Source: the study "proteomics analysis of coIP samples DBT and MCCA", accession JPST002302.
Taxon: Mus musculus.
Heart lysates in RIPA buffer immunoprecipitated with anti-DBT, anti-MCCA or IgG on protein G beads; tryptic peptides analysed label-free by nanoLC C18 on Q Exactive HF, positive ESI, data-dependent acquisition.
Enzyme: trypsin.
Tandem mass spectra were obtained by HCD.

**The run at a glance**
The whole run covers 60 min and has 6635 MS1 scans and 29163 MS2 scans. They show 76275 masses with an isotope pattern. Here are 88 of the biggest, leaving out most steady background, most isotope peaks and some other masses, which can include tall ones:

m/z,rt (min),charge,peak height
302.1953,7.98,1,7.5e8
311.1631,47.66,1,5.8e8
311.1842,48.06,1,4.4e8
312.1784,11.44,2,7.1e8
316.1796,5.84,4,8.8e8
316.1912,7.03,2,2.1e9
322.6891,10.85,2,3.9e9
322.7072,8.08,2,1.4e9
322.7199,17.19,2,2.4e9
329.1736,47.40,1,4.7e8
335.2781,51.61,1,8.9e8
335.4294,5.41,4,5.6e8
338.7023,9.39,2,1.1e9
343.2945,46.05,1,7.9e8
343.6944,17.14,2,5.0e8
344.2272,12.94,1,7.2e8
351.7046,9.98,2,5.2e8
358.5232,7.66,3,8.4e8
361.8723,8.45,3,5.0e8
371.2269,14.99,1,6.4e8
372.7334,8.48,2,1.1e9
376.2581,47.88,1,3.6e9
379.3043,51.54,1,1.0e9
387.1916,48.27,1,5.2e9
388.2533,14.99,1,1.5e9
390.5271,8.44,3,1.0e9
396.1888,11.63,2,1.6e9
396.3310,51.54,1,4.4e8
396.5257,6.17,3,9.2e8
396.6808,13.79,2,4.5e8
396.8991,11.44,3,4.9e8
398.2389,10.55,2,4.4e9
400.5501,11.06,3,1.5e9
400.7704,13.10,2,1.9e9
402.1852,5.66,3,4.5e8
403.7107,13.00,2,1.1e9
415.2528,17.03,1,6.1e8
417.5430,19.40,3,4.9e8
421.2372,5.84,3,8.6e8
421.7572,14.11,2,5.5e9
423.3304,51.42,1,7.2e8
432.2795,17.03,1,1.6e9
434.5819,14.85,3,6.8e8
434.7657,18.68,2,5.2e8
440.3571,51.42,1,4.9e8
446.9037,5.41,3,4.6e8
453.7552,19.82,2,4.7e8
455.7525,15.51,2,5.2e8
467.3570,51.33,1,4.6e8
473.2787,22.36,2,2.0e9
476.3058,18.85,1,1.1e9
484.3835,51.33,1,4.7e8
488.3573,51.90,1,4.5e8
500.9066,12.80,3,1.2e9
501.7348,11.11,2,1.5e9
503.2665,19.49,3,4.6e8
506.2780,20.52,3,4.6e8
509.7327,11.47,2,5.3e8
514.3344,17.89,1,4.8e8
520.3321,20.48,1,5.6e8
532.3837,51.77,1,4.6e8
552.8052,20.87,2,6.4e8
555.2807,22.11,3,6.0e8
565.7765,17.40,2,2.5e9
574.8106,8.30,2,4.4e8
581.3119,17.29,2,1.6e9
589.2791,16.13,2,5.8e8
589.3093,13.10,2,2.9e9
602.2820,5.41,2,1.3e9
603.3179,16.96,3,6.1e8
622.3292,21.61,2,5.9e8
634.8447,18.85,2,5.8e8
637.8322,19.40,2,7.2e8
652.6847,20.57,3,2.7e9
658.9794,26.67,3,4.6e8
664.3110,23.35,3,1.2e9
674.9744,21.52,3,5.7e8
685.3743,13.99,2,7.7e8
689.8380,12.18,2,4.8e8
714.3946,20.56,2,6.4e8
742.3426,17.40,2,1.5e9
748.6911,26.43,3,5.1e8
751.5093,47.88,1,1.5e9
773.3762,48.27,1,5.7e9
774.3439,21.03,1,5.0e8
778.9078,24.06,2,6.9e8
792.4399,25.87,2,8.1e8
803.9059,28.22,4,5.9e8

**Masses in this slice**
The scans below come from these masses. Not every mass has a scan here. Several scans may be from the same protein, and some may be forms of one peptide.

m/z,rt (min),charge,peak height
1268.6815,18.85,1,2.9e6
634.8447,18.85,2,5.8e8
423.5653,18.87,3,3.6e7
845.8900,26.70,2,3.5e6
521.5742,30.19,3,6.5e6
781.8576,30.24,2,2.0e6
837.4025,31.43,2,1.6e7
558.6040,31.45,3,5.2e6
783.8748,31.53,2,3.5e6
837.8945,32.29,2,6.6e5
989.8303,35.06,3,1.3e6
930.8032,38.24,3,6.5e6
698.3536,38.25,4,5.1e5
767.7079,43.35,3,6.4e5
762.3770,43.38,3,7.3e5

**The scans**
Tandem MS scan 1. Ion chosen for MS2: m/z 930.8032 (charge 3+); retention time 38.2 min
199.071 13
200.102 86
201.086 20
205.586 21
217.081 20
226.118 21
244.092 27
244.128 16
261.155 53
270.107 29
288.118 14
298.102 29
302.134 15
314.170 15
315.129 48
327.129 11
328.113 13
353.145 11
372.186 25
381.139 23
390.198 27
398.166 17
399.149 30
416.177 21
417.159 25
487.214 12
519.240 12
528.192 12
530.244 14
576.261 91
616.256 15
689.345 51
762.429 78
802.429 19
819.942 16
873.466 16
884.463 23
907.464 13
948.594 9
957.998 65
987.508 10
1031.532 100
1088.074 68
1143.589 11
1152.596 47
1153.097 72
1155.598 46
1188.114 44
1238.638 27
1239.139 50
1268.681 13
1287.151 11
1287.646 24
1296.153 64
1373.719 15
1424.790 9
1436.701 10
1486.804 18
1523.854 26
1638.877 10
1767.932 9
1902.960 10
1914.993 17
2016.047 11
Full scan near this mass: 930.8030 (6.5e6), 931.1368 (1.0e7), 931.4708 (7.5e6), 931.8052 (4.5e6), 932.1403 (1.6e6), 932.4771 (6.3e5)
Identified fragments: 199.071 = int(DT-H2O) | 200.102 = b2+ | 201.086 = int(AE) | 217.081 = int(DT) | 244.092 = int(QD) | 244.128 = y2-NH3+ | 261.155 = y2+ | 270.107 = int(DTA-H2O) | 288.118 = int(DTA) | 298.102 = b3-NH3+ | 302.134 = int(TAE) | 314.170 = int(AEL) | 315.129 = b3+ | 372.186 = y3-H2O+ | 390.198 = y3+ | 398.166 = b4-H2O+ | 399.149 = b4-NH3+ | 416.177 = b4+ | 417.159 = int(DTAE) | 487.214 = b5+ | 519.240 = y4+ | 576.261 = y5+ | 616.256 = b6+ | 689.345 = y6+ | 762.429 = y14++ | 802.429 = y7+ | 819.942 = y15++ | 873.466 = y8+ | 884.463 = y16++ | 957.998 = y17++ | 987.508 = y9+ | 1031.532 = y18++ | 1088.074 = y19++ | 1143.589 = y20-H2O++ | 1152.596 = y20++ | 1153.097 = y20++ iso1 | 1155.598 = y11+ | 1188.114 = y21++ | 1238.638 = y22++ | 1239.139 = y22++ iso1 | 1268.681 = y12+ | 1287.151 = y23-H2O++ | 1287.646 = y23-NH3++ | 1296.153 = y23++ | 1424.790 = y13+ | 1523.854 = y14+ | 1638.877 = y15+ | 1767.932 = y16+ | 1914.993 = y17+
Suggested sequence: AQDTAELFFEDVRLPANALLGEENK (prob. 99%)

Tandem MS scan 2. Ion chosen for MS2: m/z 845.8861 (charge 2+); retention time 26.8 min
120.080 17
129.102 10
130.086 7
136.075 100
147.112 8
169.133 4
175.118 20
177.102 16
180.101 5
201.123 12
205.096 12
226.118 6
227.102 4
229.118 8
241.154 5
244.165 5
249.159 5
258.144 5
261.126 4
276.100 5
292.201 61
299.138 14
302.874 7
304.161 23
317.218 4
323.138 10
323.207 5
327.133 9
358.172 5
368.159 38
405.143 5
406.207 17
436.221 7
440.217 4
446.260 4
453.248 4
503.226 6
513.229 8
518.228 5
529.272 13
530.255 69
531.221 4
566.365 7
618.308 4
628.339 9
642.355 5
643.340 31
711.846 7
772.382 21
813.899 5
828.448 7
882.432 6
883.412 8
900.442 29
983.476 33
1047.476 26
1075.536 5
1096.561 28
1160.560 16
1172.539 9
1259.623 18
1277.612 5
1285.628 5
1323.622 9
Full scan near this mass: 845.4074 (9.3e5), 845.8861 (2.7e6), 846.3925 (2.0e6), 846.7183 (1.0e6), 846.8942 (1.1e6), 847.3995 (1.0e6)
Identified fragments: 120.080 = F immonium | 136.075 = Y immonium | 175.118 = y1+ | 177.102 = a2+ | 205.096 = b2+ | 227.102 = int(PQ(deam)) | 261.126 = int(LM(ox)) | 276.100 = int(M(ox)Q) | 299.138 = int(YY-CO) | 304.161 = y2+ | 327.133 = int(YY) | 368.159 = b3+ | 405.143 = int(M(ox)QE) | 440.217 = int(YYL) | 503.226 = a4+ | 513.229 = y4-NH3+ | 518.228 = int(LM(ox)QE) | 530.255 = y4+ | 531.221 = b4+ | 643.340 = y5+ | 772.382 = y6+ | 882.432 = y7-H2O+ | 883.412 = y7-NH3+ | 900.442 = y7+ | 983.476 = y8-CH4SO+ | 1047.476 = y8+ | 1096.561 = y9-CH4SO+ | 1160.560 = y9+ | 1259.623 = y10-CH4SO+ | 1323.622 = y10+
Suggested sequence: GFYYLM(ox)QELPQ(deam)ER (prob. 90%)

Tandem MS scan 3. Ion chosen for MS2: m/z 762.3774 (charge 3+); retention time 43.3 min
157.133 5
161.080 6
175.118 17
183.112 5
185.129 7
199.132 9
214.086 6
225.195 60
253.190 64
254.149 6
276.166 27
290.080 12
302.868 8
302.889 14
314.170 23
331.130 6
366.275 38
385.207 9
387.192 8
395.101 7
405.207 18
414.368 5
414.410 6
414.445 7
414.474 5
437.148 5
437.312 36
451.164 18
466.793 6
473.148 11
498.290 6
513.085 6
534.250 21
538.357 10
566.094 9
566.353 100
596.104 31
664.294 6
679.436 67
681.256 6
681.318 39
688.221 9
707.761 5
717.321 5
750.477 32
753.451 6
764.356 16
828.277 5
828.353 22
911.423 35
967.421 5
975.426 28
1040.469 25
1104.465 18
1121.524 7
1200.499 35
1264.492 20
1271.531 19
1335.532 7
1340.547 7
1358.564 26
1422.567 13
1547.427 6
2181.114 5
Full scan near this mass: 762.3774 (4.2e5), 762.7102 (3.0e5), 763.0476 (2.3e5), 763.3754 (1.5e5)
Identified fragments: 157.133 = int(IA-CO) | 175.118 = y1+ | 185.129 = int(IA) | 225.195 = a2+ | 253.190 = b2+ | 276.166 = y2+ | 290.080 = int(C(cam)E) | 314.170 = int(IAE) | 366.275 = b3+ | 385.207 = int(AELA) | 405.207 = y3+ | 437.148 = int(C(cam)EF) | 437.312 = b4+ | 534.250 = y4+ | 538.357 = a5+ | 566.353 = b5+ | 664.294 = y5-NH3+ | 679.436 = b6+ | 681.318 = y5+ | 750.477 = b7+ | 764.356 = y6-CH4SO+ | 828.353 = y6+ | 911.423 = y7-CH4SO+ | 975.426 = y7+ | 1040.469 = y8-CH4SO+ | 1104.465 = y8+ | 1200.499 = y9-CH4SO+ | 1264.492 = y9+ | 1271.531 = y10-CH4SO+ | 1335.532 = y10+ | 1358.564 = y11-CH4SO+ | 1422.567 = y11+
Suggested sequence: (+26)-LLIAELAISAC(cam)EFM(ox)FEETR (prob. 90%)

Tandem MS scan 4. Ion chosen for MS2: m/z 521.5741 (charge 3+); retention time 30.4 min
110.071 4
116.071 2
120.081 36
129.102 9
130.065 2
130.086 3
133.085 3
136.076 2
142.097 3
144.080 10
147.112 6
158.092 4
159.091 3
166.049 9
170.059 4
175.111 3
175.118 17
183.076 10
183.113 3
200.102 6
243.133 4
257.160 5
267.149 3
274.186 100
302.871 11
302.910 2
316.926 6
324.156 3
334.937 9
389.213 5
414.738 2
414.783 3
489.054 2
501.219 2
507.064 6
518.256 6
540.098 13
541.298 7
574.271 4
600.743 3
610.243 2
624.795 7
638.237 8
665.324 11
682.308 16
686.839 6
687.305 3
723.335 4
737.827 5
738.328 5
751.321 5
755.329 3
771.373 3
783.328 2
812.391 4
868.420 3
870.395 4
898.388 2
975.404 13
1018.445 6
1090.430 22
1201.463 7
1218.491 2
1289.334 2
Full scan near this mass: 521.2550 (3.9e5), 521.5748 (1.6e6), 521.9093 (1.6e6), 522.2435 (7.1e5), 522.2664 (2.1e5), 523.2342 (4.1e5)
Compared with scan 1, this peptide measures about 1227.69 Da lighter. Shared peaks include scan 1's b2+. Moved by the same mass, divided by the ion's charge: that scan's y21++ to 574.271 (y9++ here), y22++ to 624.795 (y10++ here), y23++ to 682.308 (y11++ here).
Identified fragments: 120.081 = F immonium | 158.092 = y1-NH3+ | 175.118 = y1+ | 183.076 = b2-NH3+ | 200.102 = b2+ | 257.160 = y2-NH3+ | 274.186 = y2+ | 324.156 = y5-H2O++ | 389.213 = y3+ | 518.256 = y4+ | 574.271 = y9++ | 610.243 = a6+ | 624.795 = y10++ | 638.237 = b6+ | 665.324 = y5+ | 682.308 = y11++ | 737.827 = y12-NH3++ | 738.328 = y12-NH3++ iso1 | 751.321 = b7+ | 812.391 = y6+ | 870.395 = a8+ | 898.388 = b8+
Suggested sequence: AQDTAELFFEDVR plus a sodium ion in place of a proton (+21.982 Da), site not determined (prob. 90%)

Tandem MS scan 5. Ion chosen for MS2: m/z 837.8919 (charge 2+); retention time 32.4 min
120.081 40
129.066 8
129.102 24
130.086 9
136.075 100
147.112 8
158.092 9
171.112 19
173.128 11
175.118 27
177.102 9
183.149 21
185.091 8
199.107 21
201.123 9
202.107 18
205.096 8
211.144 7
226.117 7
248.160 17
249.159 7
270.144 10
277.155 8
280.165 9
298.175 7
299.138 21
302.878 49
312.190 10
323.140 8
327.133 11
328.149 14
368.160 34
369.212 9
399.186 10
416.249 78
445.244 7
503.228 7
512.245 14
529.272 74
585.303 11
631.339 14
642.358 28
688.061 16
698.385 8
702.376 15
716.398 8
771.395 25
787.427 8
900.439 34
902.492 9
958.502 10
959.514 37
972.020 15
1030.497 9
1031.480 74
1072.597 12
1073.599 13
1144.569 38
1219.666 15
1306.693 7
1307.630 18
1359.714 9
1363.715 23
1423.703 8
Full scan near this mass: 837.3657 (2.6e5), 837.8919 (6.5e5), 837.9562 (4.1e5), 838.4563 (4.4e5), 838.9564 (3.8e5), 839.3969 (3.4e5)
Against scan 2, the neutral mass is about 15.99 Da lighter. Shared peaks include that scan's b2+, b3+, y1+ and y7+. Moved by the same mass: that scan's y8+ to 1031.480, y9+ to 1144.569, y10+ to 1307.630.
Identified fragments: 120.081 = F immonium | 136.075 = Y immonium | 158.092 = y1-NH3+ | 175.118 = y1+ | 177.102 = a2+ | 183.149 = int(LP-CO) | 205.096 = b2+ | 211.144 = int(LP) | 226.117 = int(PQ) | 249.159 = int(YL-CO) | 277.155 = int(YL) | 299.138 = int(YY-CO) | 327.133 = int(YY) | 368.160 = b3+ | 512.245 = y4-NH3+ | 529.272 = y4+ | 642.358 = y5+ | 771.395 = y6+ | 900.439 = y7+ | 1031.480 = y8+ | 1144.569 = y9+ | 1307.630 = y10+
Suggested sequence: GFYYLMQ(deam)ELPQER (prob. 99%)

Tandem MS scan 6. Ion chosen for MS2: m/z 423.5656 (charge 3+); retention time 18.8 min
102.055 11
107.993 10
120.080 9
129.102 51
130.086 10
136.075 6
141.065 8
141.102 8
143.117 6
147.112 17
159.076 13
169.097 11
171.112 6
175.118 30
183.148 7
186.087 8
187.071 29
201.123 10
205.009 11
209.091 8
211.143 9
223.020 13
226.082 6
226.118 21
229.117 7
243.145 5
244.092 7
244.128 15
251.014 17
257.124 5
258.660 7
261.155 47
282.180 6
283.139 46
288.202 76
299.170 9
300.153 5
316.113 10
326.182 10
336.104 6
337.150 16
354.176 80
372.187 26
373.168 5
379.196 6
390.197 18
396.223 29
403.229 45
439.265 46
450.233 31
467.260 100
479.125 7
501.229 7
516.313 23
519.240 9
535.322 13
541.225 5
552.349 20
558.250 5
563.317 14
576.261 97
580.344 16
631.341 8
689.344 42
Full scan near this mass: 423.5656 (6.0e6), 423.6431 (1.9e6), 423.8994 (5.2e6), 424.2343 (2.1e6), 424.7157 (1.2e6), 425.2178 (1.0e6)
Relative to scan 1, this peptide measures about 1521.71 Da lighter. Shared peaks include that scan's y2+, y3+, y4+, y5+ and y6+.
Identified fragments: 102.055 = E immonium | 129.102 = y1-H2O+ | 130.086 = y1-NH3+ | 141.102 = int(PA-CO) | 143.117 = int(LG-CO) | 147.112 = y1+ | 159.076 = int(GE-CO) | 169.097 = int(PA) | 171.112 = int(LG) | 183.148 = a2+ | 186.087 = int(AN) | 187.071 = int(GE) | 211.143 = b2+ | 226.082 = int(EN-H2O) | 243.145 = y2-H2O+ | 244.092 = int(EN) | 244.128 = y2-NH3+ | 257.124 = int(ANA) | 261.155 = y2+ | 282.180 = b3+ | 283.139 = int(PAN) | 299.170 = int(NAL) | 300.153 = int(LGE) | 316.113 = int(GEE) | 354.176 = int(PANA) | 372.187 = y3-H2O+ | 373.168 = y3-NH3+ | 379.196 = b4-NH3+ | 390.197 = y3+ | 396.223 = b4+ | 439.265 = a5+ | 450.233 = b5-NH3+ | 467.260 = b5+ | 501.229 = y4-H2O+ | 519.240 = y4+ | 552.349 = a6+ | 558.250 = y5-H2O+ | 563.317 = b6-NH3+ | 576.261 = y5+ | 580.344 = b6+ | 689.344 = y6+
Suggested sequence: LPANALLGEENK (prob. 99%)

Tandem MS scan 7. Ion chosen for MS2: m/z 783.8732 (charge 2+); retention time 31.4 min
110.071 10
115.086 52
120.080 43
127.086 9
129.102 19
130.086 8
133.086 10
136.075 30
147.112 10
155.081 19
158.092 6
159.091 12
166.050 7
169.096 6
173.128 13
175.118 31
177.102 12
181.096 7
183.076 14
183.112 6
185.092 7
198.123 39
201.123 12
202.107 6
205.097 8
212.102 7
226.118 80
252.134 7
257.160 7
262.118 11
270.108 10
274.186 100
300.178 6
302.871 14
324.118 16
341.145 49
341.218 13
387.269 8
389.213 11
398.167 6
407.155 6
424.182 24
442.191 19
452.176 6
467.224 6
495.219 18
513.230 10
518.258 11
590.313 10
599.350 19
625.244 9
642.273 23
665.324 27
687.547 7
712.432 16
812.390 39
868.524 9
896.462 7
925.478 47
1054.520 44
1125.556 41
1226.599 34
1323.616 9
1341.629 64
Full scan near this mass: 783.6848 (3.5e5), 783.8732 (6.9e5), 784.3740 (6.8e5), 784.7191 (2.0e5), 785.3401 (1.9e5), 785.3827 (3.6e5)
Compared with scan 4, this peptide measures about 4.03 Da heavier. Recurring here: that scan's y1+, y2+, y3+, y4+, y5+ and y6+. Shifted by that mass: that scan's b6+ to 642.273.
Identified fragments: 120.080 = F immonium | 158.092 = y1-NH3+ | 175.118 = y1+ | 198.123 = a2+ | 226.118 = b2+ | 257.160 = y2-NH3+ | 274.186 = y2+ | 324.118 = b3-NH3+ | 341.145 = b3+ | 389.213 = y3+ | 424.182 = b4-H2O+ | 442.191 = b4+ | 495.219 = b5-H2O+ | 513.230 = b5+ | 518.258 = y4+ | 625.244 = b6-NH3+ | 642.273 = b6+ | 665.324 = y5+ | 812.390 = y6+ | 925.478 = y7+ | 1054.520 = y8+ | 1125.556 = y9+ | 1226.599 = y10+ | 1323.616 = y11-H2O+ | 1341.629 = y11+
Suggested sequence: (+26)-AQDTAELFFEDVR (prob. 80%)

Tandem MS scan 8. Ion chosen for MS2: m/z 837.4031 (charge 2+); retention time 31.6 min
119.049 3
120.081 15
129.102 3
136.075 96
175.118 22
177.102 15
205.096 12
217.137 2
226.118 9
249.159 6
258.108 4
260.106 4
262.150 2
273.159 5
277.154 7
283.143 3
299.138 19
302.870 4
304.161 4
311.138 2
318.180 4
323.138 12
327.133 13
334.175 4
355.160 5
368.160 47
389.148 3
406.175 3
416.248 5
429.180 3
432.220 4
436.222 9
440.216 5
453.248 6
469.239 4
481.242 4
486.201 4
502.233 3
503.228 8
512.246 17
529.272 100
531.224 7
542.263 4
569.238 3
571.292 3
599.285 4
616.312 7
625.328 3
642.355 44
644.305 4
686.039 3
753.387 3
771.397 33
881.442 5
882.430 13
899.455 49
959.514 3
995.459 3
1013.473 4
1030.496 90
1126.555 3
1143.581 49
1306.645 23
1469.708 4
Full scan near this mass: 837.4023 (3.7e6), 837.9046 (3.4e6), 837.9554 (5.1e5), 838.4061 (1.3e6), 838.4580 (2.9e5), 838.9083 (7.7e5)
Compared with scan 5, the neutral mass is about 0.98 Da lighter. Shared peaks include that scan's b2+, b3+, y1+, y4+, y5+ and y6+. Moved by the same mass: that scan's y7+ to 899.455, y8+ to 1030.496, y9+ to 1143.581, y10+ to 1306.645.
Identified fragments: 120.081 = F immonium | 136.075 = Y immonium | 175.118 = y1+ | 177.102 = a2+ | 205.096 = b2+ | 226.118 = int(PQ) | 249.159 = int(YL-CO) | 258.108 = int(QE) | 260.106 = int(MQ) | 277.154 = int(YL) | 283.143 = int(FY-CO) | 299.138 = int(YY-CO) | 304.161 = y2+ | 311.138 = int(FY) | 327.133 = int(YY) | 355.160 = int(PQE) | 368.160 = b3+ | 389.148 = int(MQE) | 432.220 = y3+ | 440.216 = int(YYL) | 502.233 = int(LMQE) | 503.228 = a4+ | 512.246 = y4-NH3+ | 529.272 = y4+ | 531.224 = b4+ | 616.312 = a5+ | 625.328 = y5-NH3+ | 642.355 = y5+ | 644.305 = b5+ | 753.387 = y6-H2O+ | 771.397 = y6+ | 881.442 = y7-H2O+ | 882.430 = y7-NH3+ | 899.455 = y7+ | 1013.473 = y8-NH3+ | 1030.496 = y8+ | 1126.555 = y9-NH3+ | 1143.581 = y9+ | 1306.645 = y10+ | 1469.708 = y11+
Suggested sequence: GFYYLMQELPQER (prob. 99%)

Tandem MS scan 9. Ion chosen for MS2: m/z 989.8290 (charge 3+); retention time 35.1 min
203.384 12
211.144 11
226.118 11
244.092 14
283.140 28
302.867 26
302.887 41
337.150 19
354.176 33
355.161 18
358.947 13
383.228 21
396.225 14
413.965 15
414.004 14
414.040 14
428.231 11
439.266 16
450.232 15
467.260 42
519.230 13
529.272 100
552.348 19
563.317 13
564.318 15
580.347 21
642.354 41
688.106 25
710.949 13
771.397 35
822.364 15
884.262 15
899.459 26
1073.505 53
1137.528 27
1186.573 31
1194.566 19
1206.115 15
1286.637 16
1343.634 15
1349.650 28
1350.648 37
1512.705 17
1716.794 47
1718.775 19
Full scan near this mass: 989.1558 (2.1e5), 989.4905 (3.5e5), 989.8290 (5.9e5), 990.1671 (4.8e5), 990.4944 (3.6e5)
Identified fragments: no ion series assigned
Suggested sequence: no confident match

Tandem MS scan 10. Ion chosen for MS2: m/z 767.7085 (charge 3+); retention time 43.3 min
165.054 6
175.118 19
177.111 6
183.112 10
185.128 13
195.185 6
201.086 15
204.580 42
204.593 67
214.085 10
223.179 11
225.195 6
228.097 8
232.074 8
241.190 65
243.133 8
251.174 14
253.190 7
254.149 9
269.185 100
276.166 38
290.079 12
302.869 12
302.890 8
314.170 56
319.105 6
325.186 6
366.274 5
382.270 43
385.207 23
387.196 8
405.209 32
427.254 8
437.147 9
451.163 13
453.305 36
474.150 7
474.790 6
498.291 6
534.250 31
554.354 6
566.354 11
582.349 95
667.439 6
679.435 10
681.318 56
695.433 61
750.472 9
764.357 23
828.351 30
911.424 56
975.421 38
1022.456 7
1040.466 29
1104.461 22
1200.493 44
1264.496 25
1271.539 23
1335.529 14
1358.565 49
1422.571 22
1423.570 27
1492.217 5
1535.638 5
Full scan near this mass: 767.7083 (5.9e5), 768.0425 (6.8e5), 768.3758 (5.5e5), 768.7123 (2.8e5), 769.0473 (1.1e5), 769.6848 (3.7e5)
Relative to scan 3, this peptide measures about 15.99 Da heavier. Shared peaks include scan 3's y4+, y5+, y6+, y7+, y8+, y9+, y10+ and y11+. Moved by the same mass: scan 3's b2+ to 269.185, b3+ to 382.270, b4+ to 453.305, b5+ to 582.349, b6+ to 695.433.
Identified fragments: 175.118 = y1+ | 185.128 = int(IA) | 201.086 = int(AE) | 232.074 = int(AC(cam)) | 241.190 = a2+ | 243.133 = int(EL) | 251.174 = b2-H2O+ | 269.185 = b2+ | 276.166 = y2+ | 290.079 = int(C(cam)E) | 314.170 = int(IAE) | 319.105 = int(SAC(cam)) | 382.270 = b3+ | 385.207 = int(AELA) | 387.196 = y3-H2O+ | 405.209 = y3+ | 427.254 = int(LIAE) | 437.147 = int(C(cam)EF) | 453.305 = b4+ | 534.250 = y4+ | 554.354 = a5+ | 582.349 = b5+ | 667.439 = a6+ | 681.318 = y5+ | 695.433 = b6+ | 764.357 = y6-CH4SO+ | 828.351 = y6+ | 911.424 = y7-CH4SO+ | 975.421 = y7+ | 1040.466 = y8-CH4SO+ | 1104.461 = y8+ | 1200.493 = y9-CH4SO+ | 1264.496 = y9+ | 1271.539 = y10-CH4SO+ | 1335.529 = y10+ | 1358.565 = y11-CH4SO+ | 1422.571 = y11+ | 1423.570 = y11+ iso1 | 1535.638 = y12+
Suggested sequence: (ac)-LLIAELAISAC(cam)EFM(ox)FEETR (prob. 90%)

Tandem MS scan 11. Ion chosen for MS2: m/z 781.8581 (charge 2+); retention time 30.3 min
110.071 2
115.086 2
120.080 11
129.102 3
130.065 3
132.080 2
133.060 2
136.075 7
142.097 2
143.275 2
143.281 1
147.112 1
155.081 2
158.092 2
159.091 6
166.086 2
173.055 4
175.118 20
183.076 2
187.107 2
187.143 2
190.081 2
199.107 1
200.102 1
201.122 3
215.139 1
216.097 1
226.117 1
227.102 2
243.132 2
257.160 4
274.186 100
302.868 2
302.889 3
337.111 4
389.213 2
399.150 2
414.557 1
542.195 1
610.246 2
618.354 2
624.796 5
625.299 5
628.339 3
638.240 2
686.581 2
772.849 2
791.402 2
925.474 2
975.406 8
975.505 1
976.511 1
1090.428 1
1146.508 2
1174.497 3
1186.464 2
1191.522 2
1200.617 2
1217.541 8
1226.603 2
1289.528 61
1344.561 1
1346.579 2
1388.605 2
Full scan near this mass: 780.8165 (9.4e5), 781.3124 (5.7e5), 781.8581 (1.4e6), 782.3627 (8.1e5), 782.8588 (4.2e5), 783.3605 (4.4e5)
The same neutral mass as scan 4, in a different charge state and at about the same time. A modification may sit on another residue here, which would move the fragments between the two sites. Recurring here: that scan's b2+, b6+, y1+, y2+ and y3+.
Identified fragments: 120.080 = F immonium | 158.092 = y1-NH3+ | 175.118 = y1+ | 183.076 = b2-NH3+ | 200.102 = b2+ | 215.139 = int(EL-CO) | 243.132 = int(EL) | 257.160 = y2-NH3+ | 274.186 = y2+ | 337.111 = b3+ | 389.213 = y3+ | 610.246 = a6+ | 638.240 = b6+ | 772.849 = p-H2O++ | 925.474 = y7+ | 1146.508 = a10+ | 1174.497 = b10+ | 1226.603 = y10+ | 1289.528 = b11+ | 1346.579 = y11-NH3+ | 1388.605 = b12+
Suggested sequence: AQDTAELFFEDVR plus a sodium ion in place of a proton (+21.982 Da), site not determined (prob. 90%)

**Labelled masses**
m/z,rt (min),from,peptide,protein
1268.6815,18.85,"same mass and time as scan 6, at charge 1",LPANALLGEENK,Acadl
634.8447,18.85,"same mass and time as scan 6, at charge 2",LPANALLGEENK,Acadl
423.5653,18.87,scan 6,LPANALLGEENK,Acadl
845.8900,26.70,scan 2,GFYYLM(ox)QELPQ(deam)ER,Acadl
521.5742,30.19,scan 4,"AQDTAELFFEDVR, carrying a sodium ion in place of a proton (+21.982 Da) at an undetermined site",Acadl
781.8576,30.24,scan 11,AQDTAELFFEDVR with a sodium ion in place of a proton (+21.982 Da) (unlocalised),Acadl
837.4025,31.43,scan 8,GFYYLMQELPQER,Acadl
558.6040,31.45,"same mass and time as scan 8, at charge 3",GFYYLMQELPQER,Acadl
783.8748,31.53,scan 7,(+26)-AQDTAELFFEDVR (uncertain),"Acadl, if the peptide is right"
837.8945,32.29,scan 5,GFYYLMQ(deam)ELPQER,Acadl
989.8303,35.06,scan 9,no label,-
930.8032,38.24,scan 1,AQDTAELFFEDVRLPANALLGEENK,Acadl
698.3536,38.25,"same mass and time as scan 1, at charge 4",AQDTAELFFEDVRLPANALLGEENK,Acadl
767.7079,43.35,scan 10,(ac)-LLIAELAISAC(cam)EFM(ox)FEETR,Acadl
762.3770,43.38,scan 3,(+26)-LLIAELAISAC(cam)EFM(ox)FEETR,Acadl

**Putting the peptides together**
- Scans 1, 2, 3, 4, 5, 6, 8, 10 and 11: 5 peptides of Long-chain specific acyl-CoA dehydrogenase, mitochondrial (Acadl, P51174). These scans cover residues 255-311 of its 430 residues. Scan 7 may belong here too.